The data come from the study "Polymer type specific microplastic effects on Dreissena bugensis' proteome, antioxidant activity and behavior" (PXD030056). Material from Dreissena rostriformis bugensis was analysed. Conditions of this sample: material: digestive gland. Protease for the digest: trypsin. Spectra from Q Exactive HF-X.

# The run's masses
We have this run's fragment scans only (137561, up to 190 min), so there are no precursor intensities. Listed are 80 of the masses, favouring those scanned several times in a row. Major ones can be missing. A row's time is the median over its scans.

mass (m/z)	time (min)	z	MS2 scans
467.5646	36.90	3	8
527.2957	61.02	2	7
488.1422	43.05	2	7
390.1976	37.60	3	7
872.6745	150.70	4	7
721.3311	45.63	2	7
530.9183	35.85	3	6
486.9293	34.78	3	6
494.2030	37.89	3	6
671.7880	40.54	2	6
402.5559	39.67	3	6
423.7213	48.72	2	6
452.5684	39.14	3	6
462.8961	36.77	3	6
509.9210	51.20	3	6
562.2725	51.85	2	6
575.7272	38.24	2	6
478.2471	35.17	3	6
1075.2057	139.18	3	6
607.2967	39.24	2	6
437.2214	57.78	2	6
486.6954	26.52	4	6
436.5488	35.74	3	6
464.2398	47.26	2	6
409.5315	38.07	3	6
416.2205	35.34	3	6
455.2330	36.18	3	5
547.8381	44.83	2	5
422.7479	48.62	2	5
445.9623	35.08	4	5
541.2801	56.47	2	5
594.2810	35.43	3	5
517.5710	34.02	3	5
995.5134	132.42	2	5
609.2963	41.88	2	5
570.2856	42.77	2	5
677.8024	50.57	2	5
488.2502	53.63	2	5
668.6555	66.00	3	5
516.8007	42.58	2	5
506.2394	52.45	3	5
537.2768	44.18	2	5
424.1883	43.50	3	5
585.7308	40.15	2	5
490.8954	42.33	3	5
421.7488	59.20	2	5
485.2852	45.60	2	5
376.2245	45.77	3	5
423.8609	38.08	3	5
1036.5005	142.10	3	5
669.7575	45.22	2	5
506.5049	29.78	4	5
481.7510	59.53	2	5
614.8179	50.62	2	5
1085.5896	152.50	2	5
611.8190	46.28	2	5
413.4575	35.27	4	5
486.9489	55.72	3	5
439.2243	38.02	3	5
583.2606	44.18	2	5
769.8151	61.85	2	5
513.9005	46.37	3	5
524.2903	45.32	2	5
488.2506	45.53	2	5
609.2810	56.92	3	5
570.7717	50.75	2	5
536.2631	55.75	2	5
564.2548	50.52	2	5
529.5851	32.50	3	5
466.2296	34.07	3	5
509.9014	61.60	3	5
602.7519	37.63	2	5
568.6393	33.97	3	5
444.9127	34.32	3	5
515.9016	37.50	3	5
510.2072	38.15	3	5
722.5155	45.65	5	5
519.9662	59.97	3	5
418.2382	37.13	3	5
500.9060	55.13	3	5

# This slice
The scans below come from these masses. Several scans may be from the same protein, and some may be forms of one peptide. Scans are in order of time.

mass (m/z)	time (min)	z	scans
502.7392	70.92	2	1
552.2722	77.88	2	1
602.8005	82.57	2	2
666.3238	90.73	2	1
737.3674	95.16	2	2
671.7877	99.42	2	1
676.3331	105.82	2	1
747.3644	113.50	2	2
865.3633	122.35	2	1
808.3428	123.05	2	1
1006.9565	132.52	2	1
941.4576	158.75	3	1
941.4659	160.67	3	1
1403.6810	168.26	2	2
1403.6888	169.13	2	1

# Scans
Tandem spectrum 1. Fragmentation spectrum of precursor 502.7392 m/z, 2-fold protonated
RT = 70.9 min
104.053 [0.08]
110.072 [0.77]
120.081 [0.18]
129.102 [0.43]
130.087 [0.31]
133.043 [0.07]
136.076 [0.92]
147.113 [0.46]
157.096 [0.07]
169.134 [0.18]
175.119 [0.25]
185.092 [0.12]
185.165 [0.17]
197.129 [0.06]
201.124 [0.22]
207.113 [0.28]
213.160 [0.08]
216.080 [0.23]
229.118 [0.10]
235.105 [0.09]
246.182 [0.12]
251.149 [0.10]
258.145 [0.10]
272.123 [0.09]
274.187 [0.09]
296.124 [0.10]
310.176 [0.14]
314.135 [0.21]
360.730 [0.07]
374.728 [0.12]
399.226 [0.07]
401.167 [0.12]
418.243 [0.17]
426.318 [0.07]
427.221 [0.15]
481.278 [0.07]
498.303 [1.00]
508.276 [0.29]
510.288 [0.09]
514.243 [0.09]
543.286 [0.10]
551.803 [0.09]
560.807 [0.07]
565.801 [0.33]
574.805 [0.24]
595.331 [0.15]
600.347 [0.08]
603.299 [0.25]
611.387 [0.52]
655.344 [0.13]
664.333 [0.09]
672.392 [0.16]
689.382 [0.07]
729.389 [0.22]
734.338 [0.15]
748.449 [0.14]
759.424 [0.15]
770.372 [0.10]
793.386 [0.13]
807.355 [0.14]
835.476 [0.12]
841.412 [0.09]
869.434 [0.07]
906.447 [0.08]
Identified fragments: imm. F 120.081 | y1-H2O 129.102 | y1-NH3 130.087 | imm. Y 136.076 | y1 147.113 | a2 207.113 | b2 235.105 | y2 310.176 | y4 508.276 | y5 655.344 | y6 770.372 | y7 841.412
ID: YADFPTYK
Posterior probability: 99%
Protein: Cathepsin B-like cysteine proteinase (DPMN_021154, A0A9D4SAV5, Dreissena polymorpha)

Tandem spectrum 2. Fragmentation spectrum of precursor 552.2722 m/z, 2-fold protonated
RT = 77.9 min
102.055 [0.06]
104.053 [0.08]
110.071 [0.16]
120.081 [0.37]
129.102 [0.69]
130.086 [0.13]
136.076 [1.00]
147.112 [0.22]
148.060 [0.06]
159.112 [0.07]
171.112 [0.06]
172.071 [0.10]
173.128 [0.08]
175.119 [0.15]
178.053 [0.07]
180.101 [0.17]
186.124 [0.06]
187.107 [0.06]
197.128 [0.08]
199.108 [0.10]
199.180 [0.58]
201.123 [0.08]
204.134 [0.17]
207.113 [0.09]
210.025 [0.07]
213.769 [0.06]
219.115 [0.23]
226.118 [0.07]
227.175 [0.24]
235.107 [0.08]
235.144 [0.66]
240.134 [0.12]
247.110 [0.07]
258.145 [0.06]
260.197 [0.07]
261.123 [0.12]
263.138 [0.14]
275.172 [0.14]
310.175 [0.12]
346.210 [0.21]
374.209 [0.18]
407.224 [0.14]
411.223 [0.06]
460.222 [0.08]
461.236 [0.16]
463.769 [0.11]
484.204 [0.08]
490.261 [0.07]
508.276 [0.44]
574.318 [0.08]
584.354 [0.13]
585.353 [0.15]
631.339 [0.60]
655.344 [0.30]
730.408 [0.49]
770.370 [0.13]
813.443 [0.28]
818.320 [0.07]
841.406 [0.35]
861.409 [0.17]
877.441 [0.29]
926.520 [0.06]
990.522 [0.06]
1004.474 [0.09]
Compared with scan 1, the neutral mass is about 99.07 Da heavier. Recurring here: scan 1's y1, y2, y4, y5, y6 and y7.
Identified fragments: imm. F 120.081 | y1-H2O 129.102 | y1-NH3 130.086 | imm. Y 136.076 | y1 147.112 | a2 235.144 | b2 263.138 | y2 310.175 | y3 411.223 | y4-H2O 490.261 | y4 508.276 | y5 655.344 | y6 770.370 | y7 841.406 | y8 1004.474
ID: VYADFPTYK
Posterior probability: 99%
Protein: Cathepsin B-like cysteine proteinase (DPMN_021154, A0A9D4SAV5, Dreissena polymorpha)

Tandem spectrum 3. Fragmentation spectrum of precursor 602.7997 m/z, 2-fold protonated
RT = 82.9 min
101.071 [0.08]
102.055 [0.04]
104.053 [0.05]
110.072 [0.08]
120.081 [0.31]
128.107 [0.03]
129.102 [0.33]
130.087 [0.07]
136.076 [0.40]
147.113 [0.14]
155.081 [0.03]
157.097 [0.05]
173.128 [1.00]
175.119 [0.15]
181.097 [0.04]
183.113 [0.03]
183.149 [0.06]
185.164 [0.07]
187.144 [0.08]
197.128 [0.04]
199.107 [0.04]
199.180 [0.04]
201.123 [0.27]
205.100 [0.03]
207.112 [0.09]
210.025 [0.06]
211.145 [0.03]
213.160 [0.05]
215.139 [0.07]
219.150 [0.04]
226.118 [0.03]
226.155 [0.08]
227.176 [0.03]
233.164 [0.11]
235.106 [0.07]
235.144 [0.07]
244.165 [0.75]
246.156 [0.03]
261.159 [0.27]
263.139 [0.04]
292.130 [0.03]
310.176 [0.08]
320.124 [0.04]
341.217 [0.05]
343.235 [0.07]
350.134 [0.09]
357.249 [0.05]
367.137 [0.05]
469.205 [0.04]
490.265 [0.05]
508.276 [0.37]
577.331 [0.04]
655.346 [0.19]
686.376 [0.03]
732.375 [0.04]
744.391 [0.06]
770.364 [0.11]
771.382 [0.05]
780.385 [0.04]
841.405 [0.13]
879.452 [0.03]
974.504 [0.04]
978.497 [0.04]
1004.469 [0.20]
Compared with scan 2, the neutral mass is about 101.06 Da heavier. Recurring here: that scan's y1, y2, y4, y5, y6, y7 and y8.
Identified fragments: imm. F 120.081 | y1-H2O 129.102 | y1-NH3 130.087 | imm. Y 136.076 | y1 147.113 | a2 173.128 | internal PT-H2O 181.097 | b2-H2O 183.113 | internal PT 199.107 | b2 201.123 | internal YA-CO 207.112 | internal YA 235.106 | internal VY-CO 235.144 | internal VY 263.139 | y2 310.176 | internal YAD 350.134 | y4-H2O 490.265 | y4 508.276 | y5 655.346 | y6 770.364 | y7 841.405 | y8 1004.469
ID: TVYADFPTYK
Posterior probability: 99%
Protein: Cathepsin B-like cysteine proteinase (DPMN_021154, A0A9D4SAV5, Dreissena polymorpha)

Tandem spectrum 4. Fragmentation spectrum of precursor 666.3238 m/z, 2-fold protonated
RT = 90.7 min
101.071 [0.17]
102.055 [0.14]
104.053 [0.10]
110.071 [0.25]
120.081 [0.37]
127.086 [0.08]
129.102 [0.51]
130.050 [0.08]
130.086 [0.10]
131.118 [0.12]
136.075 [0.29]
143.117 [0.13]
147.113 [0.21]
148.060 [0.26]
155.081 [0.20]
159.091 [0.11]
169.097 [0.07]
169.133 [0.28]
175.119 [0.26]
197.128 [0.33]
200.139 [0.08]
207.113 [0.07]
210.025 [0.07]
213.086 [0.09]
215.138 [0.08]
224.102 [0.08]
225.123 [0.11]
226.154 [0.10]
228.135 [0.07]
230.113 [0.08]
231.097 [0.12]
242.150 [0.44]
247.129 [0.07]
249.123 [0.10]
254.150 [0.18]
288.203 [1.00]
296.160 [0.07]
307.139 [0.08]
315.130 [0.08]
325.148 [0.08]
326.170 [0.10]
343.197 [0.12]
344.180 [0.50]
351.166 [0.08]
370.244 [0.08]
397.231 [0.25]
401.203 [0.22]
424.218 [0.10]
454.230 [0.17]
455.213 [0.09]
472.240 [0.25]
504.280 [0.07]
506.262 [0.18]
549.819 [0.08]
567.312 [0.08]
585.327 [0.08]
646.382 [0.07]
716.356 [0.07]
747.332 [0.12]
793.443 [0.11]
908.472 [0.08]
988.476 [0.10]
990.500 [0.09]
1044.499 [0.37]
Identified fragments: imm. Q 101.071 | imm. E 102.055 | imm. M 104.053 | y1-H2O 130.050 | y1 148.060 | b2-NH3 225.123 | b2 242.150 | y2 247.129 | internal GPV 254.150 | b3-NH3 326.170 | b3 343.197 | y3 344.180 | y4 401.203 | b4-H2O 454.230 | b4-NH3 455.213 | b4 472.240 | b5-H2O 567.312 | b5 585.327 | b6 716.356 | y7 747.332 | b9 988.476
ID: IQTEIMTNGPVE
Posterior probability: 90%
Protein: Cathepsin B-like cysteine proteinase (DPMN_021154, A0A9D4SAV5, Dreissena polymorpha)

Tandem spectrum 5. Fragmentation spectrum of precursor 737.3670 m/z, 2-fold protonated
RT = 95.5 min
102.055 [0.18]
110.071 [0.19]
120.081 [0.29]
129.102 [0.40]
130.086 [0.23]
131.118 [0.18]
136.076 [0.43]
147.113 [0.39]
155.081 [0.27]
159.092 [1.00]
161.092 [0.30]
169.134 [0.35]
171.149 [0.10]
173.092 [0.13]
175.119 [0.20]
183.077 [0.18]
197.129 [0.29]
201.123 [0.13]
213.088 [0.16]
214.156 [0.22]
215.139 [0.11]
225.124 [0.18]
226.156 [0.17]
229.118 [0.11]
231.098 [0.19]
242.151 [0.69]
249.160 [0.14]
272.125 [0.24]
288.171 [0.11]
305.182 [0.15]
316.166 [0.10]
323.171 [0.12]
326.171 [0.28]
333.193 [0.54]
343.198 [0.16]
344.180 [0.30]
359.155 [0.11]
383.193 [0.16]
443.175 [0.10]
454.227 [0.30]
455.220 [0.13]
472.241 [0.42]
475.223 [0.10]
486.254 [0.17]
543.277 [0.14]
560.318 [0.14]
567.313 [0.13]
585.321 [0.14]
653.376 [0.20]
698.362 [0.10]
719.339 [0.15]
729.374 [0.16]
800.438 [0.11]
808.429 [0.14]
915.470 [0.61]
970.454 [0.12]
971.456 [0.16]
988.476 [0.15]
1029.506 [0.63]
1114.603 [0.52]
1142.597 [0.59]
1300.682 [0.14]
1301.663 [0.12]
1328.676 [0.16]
Compared with scan 4, this peptide measures about 142.09 Da heavier. Recurring here: that scan's b2, b3, b4, b5 and b9. Shifted by that mass: that scan's y3 to 486.254 (y5 here), y4 to 543.277 (y6 here).
Identified fragments: imm. E 102.055 | y2 161.092 | a2 214.156 | b2-NH3 225.124 | b2 242.151 | y3-H2O 272.125 | b3-NH3 326.171 | b3 343.198 | internal TEI 344.180 | internal QTE 359.155 | internal GPVE 383.193 | b4-H2O 454.227 | b4-NH3 455.220 | b4 472.241 | internal TEIM 475.223 | y5 486.254 | y6 543.277 | b5-H2O 567.313 | b5 585.321 | b6-H2O 698.362 | b9-H2O 970.454 | b9-NH3 971.456 | b9 988.476
ID: IQTEIMTNGPVEAA
Posterior probability: 99%
Protein: Cathepsin B-like cysteine proteinase (DPMN_021154, A0A9D4SAV5, Dreissena polymorpha)

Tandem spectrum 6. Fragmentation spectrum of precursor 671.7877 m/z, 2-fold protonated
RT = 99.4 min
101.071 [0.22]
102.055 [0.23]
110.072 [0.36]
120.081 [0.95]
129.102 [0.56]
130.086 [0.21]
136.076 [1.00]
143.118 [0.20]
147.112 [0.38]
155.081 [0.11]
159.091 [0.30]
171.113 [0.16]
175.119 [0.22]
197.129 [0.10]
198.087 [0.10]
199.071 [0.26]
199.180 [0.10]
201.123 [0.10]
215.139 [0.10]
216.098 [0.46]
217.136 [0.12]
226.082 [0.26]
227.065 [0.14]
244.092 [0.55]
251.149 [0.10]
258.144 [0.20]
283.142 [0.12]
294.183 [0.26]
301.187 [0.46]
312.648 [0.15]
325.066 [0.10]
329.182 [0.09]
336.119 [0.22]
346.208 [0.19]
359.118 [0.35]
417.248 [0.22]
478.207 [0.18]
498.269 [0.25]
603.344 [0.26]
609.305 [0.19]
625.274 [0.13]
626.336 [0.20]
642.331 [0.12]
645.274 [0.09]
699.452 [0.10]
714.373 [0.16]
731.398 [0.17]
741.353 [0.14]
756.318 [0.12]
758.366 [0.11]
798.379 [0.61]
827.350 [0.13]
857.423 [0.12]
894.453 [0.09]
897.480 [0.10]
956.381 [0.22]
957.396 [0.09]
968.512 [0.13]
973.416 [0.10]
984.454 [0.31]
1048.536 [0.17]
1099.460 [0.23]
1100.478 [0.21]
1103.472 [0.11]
Identified fragments: imm. Q 101.071 | imm. E 102.055 | imm. F 120.081 | y1-H2O 129.102 | y1-NH3 130.086 | y1 147.112 | imm. W 159.091 | a2 216.098 | b2-H2O 226.082 | b2-NH3 227.065 | b2 244.092 | y2 294.183 | b3 359.118 | y4 498.269 | y5-NH3 609.305 | y5 626.336 | y6 741.353 | y7 798.379 | y8 984.454
ID: NEDWGDQGFFK
Posterior probability: 99%
Protein: Cathepsin B-like cysteine proteinase (DPMN_021154, A0A9D4SAV5, Dreissena polymorpha)

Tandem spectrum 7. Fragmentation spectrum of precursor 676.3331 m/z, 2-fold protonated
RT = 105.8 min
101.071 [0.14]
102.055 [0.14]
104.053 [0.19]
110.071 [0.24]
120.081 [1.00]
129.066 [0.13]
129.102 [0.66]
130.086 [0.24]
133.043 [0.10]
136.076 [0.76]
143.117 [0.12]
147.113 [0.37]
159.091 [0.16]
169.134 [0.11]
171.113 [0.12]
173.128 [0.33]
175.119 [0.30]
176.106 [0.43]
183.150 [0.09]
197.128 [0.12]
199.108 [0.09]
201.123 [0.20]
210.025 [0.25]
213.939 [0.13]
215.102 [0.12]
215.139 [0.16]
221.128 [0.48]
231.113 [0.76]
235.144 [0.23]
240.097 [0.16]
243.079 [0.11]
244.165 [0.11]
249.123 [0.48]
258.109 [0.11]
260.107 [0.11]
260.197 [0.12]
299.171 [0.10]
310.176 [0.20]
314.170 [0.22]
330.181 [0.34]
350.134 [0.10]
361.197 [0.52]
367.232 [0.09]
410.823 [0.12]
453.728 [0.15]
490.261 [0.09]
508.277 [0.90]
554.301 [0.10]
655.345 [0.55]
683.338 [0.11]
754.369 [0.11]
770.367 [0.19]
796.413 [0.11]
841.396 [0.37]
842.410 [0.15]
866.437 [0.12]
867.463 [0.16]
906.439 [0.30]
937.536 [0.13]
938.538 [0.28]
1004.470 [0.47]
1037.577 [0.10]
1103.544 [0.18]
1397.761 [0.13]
Relative to scan 3, the neutral mass is about 147.07 Da heavier. Shared peaks include scan 3's y1, y2, y4, y5, y6 and y8.
Identified fragments: imm. F 120.081 | y1-H2O 129.102 | y1-NH3 130.086 | imm. Y 136.076 | y1 147.113 | internal PT-CO 171.113 | internal TV-CO 173.128 | internal PT 199.108 | internal TV 201.123 | a2 221.128 | b2-H2O 231.113 | b2 249.123 | y2 310.176 | b3-H2O 330.181 | internal YAD 350.134 | y4-H2O 490.261 | y4 508.277 | y5 655.345 | y6 770.367 | y8 1004.470 | y9 1103.544
ID: FTVYADFPTYK
Posterior probability: 99%
Protein: Cathepsin B-like cysteine proteinase (DPMN_021154, A0A9D4SAV5, Dreissena polymorpha)

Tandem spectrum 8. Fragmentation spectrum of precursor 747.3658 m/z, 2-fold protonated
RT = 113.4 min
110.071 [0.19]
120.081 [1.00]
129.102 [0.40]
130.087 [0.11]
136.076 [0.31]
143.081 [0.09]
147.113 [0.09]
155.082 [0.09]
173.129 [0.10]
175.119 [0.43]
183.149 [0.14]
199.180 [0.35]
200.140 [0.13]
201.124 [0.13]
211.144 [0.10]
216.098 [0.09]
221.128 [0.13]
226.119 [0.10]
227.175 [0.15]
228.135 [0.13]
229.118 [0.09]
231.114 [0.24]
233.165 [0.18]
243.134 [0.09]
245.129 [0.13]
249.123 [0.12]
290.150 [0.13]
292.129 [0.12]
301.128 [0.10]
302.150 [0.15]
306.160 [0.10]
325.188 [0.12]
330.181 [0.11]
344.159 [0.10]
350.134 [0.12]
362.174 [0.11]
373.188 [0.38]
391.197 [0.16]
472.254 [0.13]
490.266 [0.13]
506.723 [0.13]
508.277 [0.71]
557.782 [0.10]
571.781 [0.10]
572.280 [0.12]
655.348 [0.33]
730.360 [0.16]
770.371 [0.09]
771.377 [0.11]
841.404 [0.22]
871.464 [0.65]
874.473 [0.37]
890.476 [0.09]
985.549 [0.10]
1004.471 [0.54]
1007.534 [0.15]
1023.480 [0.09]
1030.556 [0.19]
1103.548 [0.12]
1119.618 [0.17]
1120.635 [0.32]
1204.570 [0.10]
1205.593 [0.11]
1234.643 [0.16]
Against scan 7, the neutral mass is about 142.07 Da heavier. Shared peaks include scan 7's y1, y4, y5, y6, y8 and y9. Moved by the same mass: scan 7's b2 to 391.197 (b4 here).
Identified fragments: imm. F 120.081 | y1-H2O 129.102 | y1-NH3 130.087 | imm. Y 136.076 | b2 143.081 | y1 147.113 | b3 290.150 | internal YAD 350.134 | b4-H2O 373.188 | b4 391.197 | b5-H2O 472.254 | b5 490.266 | y4 508.277 | y5 655.348 | y6 770.371 | y7 841.404 | y8 1004.471 | y9 1103.548
ID: AAFTVYADFPTYK
Posterior probability: 99%
Protein: Cathepsin B-like cysteine proteinase (DPMN_021154, A0A9D4SAV5, Dreissena polymorpha)

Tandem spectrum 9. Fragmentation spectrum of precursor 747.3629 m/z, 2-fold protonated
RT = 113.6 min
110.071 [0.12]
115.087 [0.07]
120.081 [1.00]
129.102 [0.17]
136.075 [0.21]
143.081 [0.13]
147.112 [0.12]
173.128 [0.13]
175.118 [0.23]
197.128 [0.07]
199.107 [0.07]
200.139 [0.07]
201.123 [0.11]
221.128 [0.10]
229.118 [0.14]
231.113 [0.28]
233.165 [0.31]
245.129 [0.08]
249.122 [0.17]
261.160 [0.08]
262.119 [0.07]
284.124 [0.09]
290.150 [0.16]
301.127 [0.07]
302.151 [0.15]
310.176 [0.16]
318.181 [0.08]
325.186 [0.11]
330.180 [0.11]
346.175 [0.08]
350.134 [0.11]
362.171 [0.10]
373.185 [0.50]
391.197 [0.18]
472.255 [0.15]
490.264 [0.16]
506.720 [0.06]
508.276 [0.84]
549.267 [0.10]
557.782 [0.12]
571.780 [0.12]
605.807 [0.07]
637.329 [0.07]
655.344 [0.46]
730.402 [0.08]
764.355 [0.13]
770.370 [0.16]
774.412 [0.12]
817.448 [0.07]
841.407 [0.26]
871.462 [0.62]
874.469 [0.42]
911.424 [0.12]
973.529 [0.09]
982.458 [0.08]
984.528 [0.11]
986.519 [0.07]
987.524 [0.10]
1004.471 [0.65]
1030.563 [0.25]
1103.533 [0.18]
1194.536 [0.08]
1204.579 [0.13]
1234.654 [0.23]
The same precursor as scan 8 and at about the same time. Shared peaks include scan 8's b5, y1, y4, y5, y6, y7, y8 and y9.
Identified fragments: a2 115.087 | imm. F 120.081 | y1-H2O 129.102 | imm. Y 136.075 | b2 143.081 | y1 147.112 | internal TV-CO 173.128 | internal PT 199.107 | internal TV 201.123 | internal FT-CO 221.128 | internal FT-H2O 231.113 | internal FP 245.129 | internal FT 249.122 | b3 290.150 | y2 310.176 | internal FPT 346.175 | internal YAD 350.134 | internal PTY 362.171 | b4-H2O 373.185 | b4 391.197 | b5-H2O 472.255 | b5 490.264 | y4 508.276 | y5-H2O 637.329 | y5 655.344 | y6 770.370 | y7 841.407 | y8 1004.471 | y9 1103.533 | y10 1204.579
ID: AAFTVYADFPTYK
Posterior probability: 90%
Protein: Cathepsin B-like cysteine proteinase (DPMN_021154, A0A9D4SAV5, Dreissena polymorpha)

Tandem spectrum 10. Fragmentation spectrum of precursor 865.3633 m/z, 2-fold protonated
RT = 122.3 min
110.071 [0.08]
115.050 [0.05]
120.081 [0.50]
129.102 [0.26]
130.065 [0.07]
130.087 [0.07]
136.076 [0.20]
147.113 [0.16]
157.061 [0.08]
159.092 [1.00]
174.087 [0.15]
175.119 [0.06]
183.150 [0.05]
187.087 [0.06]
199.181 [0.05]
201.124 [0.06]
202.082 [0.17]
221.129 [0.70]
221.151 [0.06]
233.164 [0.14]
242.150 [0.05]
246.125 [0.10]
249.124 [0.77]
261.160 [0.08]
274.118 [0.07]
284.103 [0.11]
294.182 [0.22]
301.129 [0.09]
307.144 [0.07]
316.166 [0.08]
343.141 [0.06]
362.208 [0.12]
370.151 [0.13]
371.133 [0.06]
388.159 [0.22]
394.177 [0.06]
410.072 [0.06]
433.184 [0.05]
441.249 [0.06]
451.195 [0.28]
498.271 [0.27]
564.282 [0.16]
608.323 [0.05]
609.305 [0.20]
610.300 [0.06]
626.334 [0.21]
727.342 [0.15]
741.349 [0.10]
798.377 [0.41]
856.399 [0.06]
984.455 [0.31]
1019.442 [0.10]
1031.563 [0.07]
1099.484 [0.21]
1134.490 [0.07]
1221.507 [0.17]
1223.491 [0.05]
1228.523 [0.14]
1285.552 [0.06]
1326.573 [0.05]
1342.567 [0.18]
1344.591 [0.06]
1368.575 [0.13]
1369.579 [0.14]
Against scan 6, this peptide measures about 387.15 Da heavier. Recurring here: scan 6's y1, y2, y4, y5, y6, y7 and y8.
Identified fragments: imm. F 120.081 | y1-H2O 129.102 | y1-NH3 130.087 | y1 147.113 | imm. W 159.092 | a2 174.087 | b2 202.082 | internal SW-CO 246.125 | internal SW 274.118 | y2 294.182 | internal WN 301.129 | b3-H2O 370.151 | b3-NH3 371.133 | b3 388.159 | y3 441.249 | y4 498.271 | y5-NH3 609.305 | y5 626.334 | y6 741.349 | y7 798.377 | y8 984.455 | y9 1099.484 | y10 1228.523 | y11 1342.567
ID: NSWNEDWGDQGFFK
Posterior probability: 99%
Protein: Cathepsin B-like cysteine proteinase (DPMN_021154, A0A9D4SAV5, Dreissena polymorpha)

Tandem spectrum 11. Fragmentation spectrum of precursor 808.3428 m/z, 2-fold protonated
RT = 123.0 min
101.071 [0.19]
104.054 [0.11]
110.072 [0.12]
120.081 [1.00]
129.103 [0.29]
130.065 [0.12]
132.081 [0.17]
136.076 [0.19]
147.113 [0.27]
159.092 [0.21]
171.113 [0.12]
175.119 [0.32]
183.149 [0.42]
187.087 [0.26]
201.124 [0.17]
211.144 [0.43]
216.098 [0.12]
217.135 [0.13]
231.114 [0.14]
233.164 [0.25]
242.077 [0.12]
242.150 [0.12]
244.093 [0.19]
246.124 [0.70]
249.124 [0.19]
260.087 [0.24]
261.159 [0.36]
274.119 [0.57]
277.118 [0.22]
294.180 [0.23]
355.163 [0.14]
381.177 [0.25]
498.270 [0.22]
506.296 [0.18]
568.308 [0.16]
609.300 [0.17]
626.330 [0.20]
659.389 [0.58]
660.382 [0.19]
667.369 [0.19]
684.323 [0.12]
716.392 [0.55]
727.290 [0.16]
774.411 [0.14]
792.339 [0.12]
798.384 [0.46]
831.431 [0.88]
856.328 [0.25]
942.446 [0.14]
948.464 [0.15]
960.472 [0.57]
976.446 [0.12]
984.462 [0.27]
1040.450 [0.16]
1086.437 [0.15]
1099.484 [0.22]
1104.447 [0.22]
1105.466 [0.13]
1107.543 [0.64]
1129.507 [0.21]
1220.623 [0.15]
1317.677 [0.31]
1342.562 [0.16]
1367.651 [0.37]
Compared with scan 10, this peptide measures about 114.04 Da lighter. Shared peaks include that scan's y1, y2, y4, y5, y7, y8, y9 and y11. Shifted by that mass: that scan's b3 to 274.119 (b2 here).
Identified fragments: imm. Q 101.071 | imm. F 120.081 | y1-H2O 129.103 | y1 147.113 | imm. W 159.092 | a2 246.124 | b2 274.119 | y2 294.180 | y4 498.270 | y5-NH3 609.300 | y5 626.330 | y7 798.384 | y8 984.462 | y9 1099.484 | y11 1342.562
ID: SWNEDWGDQGFFK
Posterior probability: 99%
Protein: Cathepsin B-like cysteine proteinase (DPMN_021154, A0A9D4SAV5, Dreissena polymorpha)

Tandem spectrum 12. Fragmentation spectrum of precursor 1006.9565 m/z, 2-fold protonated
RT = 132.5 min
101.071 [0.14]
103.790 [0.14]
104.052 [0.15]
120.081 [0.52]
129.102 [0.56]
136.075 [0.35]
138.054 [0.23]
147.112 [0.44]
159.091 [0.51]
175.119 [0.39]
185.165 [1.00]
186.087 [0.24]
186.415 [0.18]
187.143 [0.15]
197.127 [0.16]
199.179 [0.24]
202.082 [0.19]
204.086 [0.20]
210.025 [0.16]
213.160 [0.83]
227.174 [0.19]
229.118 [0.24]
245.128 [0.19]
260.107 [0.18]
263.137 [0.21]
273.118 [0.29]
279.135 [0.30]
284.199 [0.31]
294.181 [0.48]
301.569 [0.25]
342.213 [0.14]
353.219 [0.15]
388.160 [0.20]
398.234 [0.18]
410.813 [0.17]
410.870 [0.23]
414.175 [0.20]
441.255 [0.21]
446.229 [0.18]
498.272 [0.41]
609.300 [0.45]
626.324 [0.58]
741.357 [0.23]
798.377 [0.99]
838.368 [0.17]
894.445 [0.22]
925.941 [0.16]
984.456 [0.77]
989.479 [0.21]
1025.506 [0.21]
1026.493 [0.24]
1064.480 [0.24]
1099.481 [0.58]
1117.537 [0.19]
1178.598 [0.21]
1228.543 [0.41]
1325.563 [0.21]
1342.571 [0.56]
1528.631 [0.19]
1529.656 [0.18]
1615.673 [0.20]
Against scan 10, the neutral mass is about 283.19 Da heavier. The peaks in common include scan 10's y4, y5, y6, y7, y8, y9, y10 and y11.
Identified fragments: imm. Q 101.071 | imm. F 120.081 | y1-H2O 129.102 | y1 147.112 | imm. W 159.091 | a2 185.165 | internal AN 186.087 | internal NS 202.082 | b2 213.160 | internal ANS 273.118 | b3 284.199 | y2 294.181 | internal NSW 388.160 | b4 398.234 | y3 441.255 | y4 498.272 | y5-NH3 609.300 | y5 626.324 | y6 741.357 | y7 798.377 | y8 984.456 | y9 1099.481 | y10 1228.543 | y11-NH3 1325.563 | y11 1342.571 | y12 1528.631 | y13 1615.673
ID: LVANSWNEDWGDQGFFK
Posterior probability: 99%
Protein: Cathepsin B-like cysteine proteinase (DPMN_021154, A0A9D4SAV5, Dreissena polymorpha)

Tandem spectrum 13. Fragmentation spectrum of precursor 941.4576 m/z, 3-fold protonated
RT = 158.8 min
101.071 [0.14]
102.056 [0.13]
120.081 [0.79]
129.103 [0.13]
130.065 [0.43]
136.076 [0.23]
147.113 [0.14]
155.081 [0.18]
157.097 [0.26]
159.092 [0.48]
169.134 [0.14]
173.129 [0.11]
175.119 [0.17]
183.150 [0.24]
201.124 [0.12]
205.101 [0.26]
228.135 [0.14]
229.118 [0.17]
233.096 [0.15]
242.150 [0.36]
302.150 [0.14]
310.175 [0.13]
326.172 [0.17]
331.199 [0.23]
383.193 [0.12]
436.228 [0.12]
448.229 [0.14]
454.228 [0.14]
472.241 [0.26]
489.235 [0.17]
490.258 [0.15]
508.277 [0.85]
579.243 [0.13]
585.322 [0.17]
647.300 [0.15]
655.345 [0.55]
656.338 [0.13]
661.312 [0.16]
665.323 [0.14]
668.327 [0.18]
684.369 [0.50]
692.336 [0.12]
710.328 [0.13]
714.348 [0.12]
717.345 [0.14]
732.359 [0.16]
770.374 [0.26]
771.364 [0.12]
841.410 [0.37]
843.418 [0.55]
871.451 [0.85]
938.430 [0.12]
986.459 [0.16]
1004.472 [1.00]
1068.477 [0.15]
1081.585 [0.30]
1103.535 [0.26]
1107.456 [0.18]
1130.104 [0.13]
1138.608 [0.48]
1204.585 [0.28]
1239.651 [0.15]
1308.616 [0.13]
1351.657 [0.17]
Relative to scan 8, the neutral mass is about 1328.63 Da heavier. The peaks in common include scan 8's y1, y4, y5, y6, y7 and y9.
Identified fragments: imm. Q 101.071 | imm. E 102.056 | imm. F 120.081 | y1-H2O 129.103 | imm. Y 136.076 | y1 147.113 | internal GP 155.081 | internal TV-CO 173.129 | internal TV 201.124 | internal VE 229.118 | b2 242.150 | y2 310.175 | b3-NH3 326.172 | internal GPVE 383.193 | b4-H2O 454.228 | b4 472.241 | y4 508.277 | b5 585.322 | y5 655.345 | b6-H2O 714.348 | b6 732.359 | y6 770.374 | y7 841.410 | b9-H2O 986.459 | b9 1004.472 | y9 1103.535 | y10 1204.585 | y11 1351.657
ID: IQTEIM(ox)TNGPVEAAFTVYADFPTYK
Posterior probability: 99%
Protein: Cathepsin B-like cysteine proteinase (DPMN_021154, A0A9D4SAV5, Dreissena polymorpha)

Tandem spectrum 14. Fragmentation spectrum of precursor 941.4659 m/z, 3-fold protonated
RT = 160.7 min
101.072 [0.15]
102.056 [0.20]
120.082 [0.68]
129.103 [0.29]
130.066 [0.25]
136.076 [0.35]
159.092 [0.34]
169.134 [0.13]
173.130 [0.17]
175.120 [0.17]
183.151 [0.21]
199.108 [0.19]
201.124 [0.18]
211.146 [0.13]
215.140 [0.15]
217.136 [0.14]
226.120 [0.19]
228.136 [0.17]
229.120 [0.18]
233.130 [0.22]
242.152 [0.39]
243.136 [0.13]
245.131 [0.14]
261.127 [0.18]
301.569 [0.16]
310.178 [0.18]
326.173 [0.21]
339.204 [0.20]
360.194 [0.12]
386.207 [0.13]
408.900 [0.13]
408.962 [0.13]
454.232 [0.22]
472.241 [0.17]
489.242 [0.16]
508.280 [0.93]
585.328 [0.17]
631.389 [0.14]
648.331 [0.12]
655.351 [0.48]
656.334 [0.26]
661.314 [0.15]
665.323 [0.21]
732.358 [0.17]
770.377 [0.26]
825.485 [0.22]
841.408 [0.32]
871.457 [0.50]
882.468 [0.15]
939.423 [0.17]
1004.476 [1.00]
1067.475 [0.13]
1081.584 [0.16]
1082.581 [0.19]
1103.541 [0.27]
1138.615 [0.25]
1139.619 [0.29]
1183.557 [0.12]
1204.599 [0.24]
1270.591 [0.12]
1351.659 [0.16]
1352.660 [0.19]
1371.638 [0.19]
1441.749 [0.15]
The same precursor as scan 13, but 2 min later. Recurring here: that scan's y2, y4, y5, y6, y7, y9, y10 and y11.
Identified fragments: imm. Q 101.072 | imm. E 102.056 | imm. F 120.082 | y1-H2O 129.103 | imm. Y 136.076 | internal TV-CO 173.130 | internal PT 199.108 | internal TV 201.124 | internal EI-CO 215.140 | internal FP-CO 217.136 | internal VE 229.120 | b2 242.152 | internal EI 243.136 | internal FP 245.131 | internal IM(ox) 261.127 | y2 310.178 | b3-NH3 326.173 | b4-H2O 454.232 | b4 472.241 | y4 508.280 | b5 585.328 | y5 655.351 | b6 732.358 | y6 770.377 | y7 841.408 | b9 1004.476 | y9 1103.541 | b11-NH3 1183.557 | y10 1204.599 | y11 1351.659 | y11+i 1352.660
ID: IQTEIM(ox)TNGPVEAAFTVYADFPTYK
Posterior probability: 90%
Protein: Cathepsin B-like cysteine proteinase (DPMN_021154, A0A9D4SAV5, Dreissena polymorpha)

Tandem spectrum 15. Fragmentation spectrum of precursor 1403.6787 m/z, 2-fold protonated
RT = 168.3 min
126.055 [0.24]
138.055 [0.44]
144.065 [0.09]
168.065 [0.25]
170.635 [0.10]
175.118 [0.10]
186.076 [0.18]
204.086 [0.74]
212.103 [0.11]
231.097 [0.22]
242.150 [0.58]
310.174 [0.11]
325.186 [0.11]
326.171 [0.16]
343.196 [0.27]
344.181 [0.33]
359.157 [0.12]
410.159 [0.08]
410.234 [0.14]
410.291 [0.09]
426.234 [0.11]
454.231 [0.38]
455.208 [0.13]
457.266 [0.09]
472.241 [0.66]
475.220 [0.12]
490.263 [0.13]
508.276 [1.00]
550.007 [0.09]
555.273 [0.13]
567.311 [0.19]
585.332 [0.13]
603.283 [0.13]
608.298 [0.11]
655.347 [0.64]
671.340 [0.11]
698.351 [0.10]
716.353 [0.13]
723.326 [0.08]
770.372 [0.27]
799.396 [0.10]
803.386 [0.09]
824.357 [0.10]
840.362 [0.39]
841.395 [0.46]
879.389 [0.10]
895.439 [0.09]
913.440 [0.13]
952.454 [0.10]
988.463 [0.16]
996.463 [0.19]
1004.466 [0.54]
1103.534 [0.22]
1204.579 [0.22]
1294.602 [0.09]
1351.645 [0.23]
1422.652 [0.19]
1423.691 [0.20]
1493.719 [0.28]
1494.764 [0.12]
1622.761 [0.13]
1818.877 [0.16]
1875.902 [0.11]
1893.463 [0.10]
Compared with scan 13, the neutral mass is about 16.01 Da lighter. Shared peaks include scan 13's y2, y4, y5, y6, y7, y9, y10 and y11. Moved by the same mass: that scan's b6 to 716.353, b9 to 988.463.
Identified fragments: internal TE 231.097 | b2 242.150 | y2 310.174 | b3-H2O 325.186 | b3-NH3 326.171 | b3 343.196 | internal TEI 344.181 | internal QTE 359.157 | b4-H2O 454.231 | b4-NH3 455.208 | b4 472.241 | internal TEIM 475.220 | y4-H2O 490.263 | y4 508.276 | b5-H2O 567.311 | b5 585.332 | y5 655.347 | b6-H2O 698.351 | b6 716.353 | y6 770.372 | b7-H2O 799.396 | y14-NH3²⁺ 803.386 | y7 841.395 | b8-H2O 913.440 | b9 988.463 | y8 1004.466 | y9 1103.534 | y10 1204.579 | y11 1351.645 | y13 1493.719 | y14 1622.761 | y16 1818.877 | y17 1875.902
ID: IQTEIMTNGPVEAAFTVYADFPTYK
Posterior probability: 99%
Protein: Cathepsin B-like cysteine proteinase (DPMN_021154, A0A9D4SAV5, Dreissena polymorpha)

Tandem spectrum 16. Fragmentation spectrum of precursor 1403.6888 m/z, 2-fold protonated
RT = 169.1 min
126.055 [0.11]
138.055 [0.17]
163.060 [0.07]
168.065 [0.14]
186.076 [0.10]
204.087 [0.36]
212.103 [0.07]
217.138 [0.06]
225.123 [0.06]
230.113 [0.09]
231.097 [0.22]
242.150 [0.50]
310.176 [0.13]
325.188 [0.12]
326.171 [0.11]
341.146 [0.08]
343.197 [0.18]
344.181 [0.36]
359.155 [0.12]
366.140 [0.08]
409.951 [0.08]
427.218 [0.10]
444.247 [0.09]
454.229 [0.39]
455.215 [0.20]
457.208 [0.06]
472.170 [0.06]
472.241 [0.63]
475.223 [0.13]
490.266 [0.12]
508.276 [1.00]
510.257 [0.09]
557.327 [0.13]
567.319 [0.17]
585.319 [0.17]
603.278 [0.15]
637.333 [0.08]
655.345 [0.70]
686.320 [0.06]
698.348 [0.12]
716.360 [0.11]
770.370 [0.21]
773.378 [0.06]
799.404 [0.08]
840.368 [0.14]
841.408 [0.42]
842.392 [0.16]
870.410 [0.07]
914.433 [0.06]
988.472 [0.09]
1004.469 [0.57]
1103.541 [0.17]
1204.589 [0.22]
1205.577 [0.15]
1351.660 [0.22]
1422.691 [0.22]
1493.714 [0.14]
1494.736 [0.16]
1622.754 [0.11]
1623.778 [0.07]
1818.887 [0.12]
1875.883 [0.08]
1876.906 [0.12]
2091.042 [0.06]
The same precursor as scan 15. Recurring here: scan 15's y8, y9, y10, y11, y13, y14, y16 and y17.
Identified fragments: internal QT-H2O 212.103 | b2-NH3 225.123 | internal QT 230.113 | internal TE 231.097 | b2 242.150 | y2 310.176 | b3-H2O 325.188 | b3-NH3 326.171 | internal QTE-H2O 341.146 | b3 343.197 | internal TEI 344.181 | internal QTE 359.155 | a4 444.247 | b4-H2O 454.229 | b4-NH3 455.215 | b4 472.241 | internal TEIM 475.223 | y4-H2O 490.266 | y4 508.276 | a5 557.327 | b5-H2O 567.319 | b5 585.319 | y5-H2O 637.333 | y5 655.345 | b6-H2O 698.348 | b6 716.360 | y6 770.370 | b7-H2O 799.404 | y7 841.408 | b8-NH3 914.433 | b9 988.472 | y8 1004.469 | y9 1103.541 | y10 1204.589 | y11 1351.660 | y12 1422.691 | y13 1493.714 | y14 1622.754 | y16 1818.887 | y17 1875.883
ID: IQTEIMTNGPVEAAFTVYADFPTYK
Posterior probability: 99%
Protein: Cathepsin B-like cysteine proteinase (DPMN_021154, A0A9D4SAV5, Dreissena polymorpha)

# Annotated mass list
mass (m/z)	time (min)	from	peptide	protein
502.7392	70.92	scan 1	YADFPTYK	Cathepsin B-like cysteine proteinase (A0A9D4SAV5)
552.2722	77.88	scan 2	VYADFPTYK	Cathepsin B-like cysteine proteinase (A0A9D4SAV5)
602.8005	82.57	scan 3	TVYADFPTYK	Cathepsin B-like cysteine proteinase (A0A9D4SAV5)
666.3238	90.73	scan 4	IQTEIMTNGPVE	Cathepsin B-like cysteine proteinase (A0A9D4SAV5)
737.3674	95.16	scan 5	IQTEIMTNGPVEAA	Cathepsin B-like cysteine proteinase (A0A9D4SAV5)
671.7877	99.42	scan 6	NEDWGDQGFFK	Cathepsin B-like cysteine proteinase (A0A9D4SAV5)
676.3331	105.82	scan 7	FTVYADFPTYK	Cathepsin B-like cysteine proteinase (A0A9D4SAV5)
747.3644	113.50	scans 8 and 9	AAFTVYADFPTYK	Cathepsin B-like cysteine proteinase (A0A9D4SAV5)
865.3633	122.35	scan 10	NSWNEDWGDQGFFK	Cathepsin B-like cysteine proteinase (A0A9D4SAV5)
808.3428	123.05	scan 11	SWNEDWGDQGFFK	Cathepsin B-like cysteine proteinase (A0A9D4SAV5)
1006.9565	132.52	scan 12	LVANSWNEDWGDQGFFK	Cathepsin B-like cysteine proteinase (A0A9D4SAV5)
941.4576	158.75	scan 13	IQTEIM(ox)TNGPVEAAFTVYADFPTYK	Cathepsin B-like cysteine proteinase (A0A9D4SAV5)
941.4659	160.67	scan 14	IQTEIM(ox)TNGPVEAAFTVYADFPTYK	Cathepsin B-like cysteine proteinase (A0A9D4SAV5)
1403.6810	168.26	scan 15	IQTEIMTNGPVEAAFTVYADFPTYK	Cathepsin B-like cysteine proteinase (A0A9D4SAV5)
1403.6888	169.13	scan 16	IQTEIMTNGPVEAAFTVYADFPTYK	Cathepsin B-like cysteine proteinase (A0A9D4SAV5)

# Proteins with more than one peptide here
- Scans 1, 2, 3, 4, 5, 6, 7, 8, 9, 10, 11, 12, 13, 14, 15 and 16: 12 peptides of Cathepsin B-like cysteine proteinase (DPMN_021154, A0A9D4SAV5, Dreissena polymorpha). These scans cover residues 242-266 and 298-314 of its 336 residues.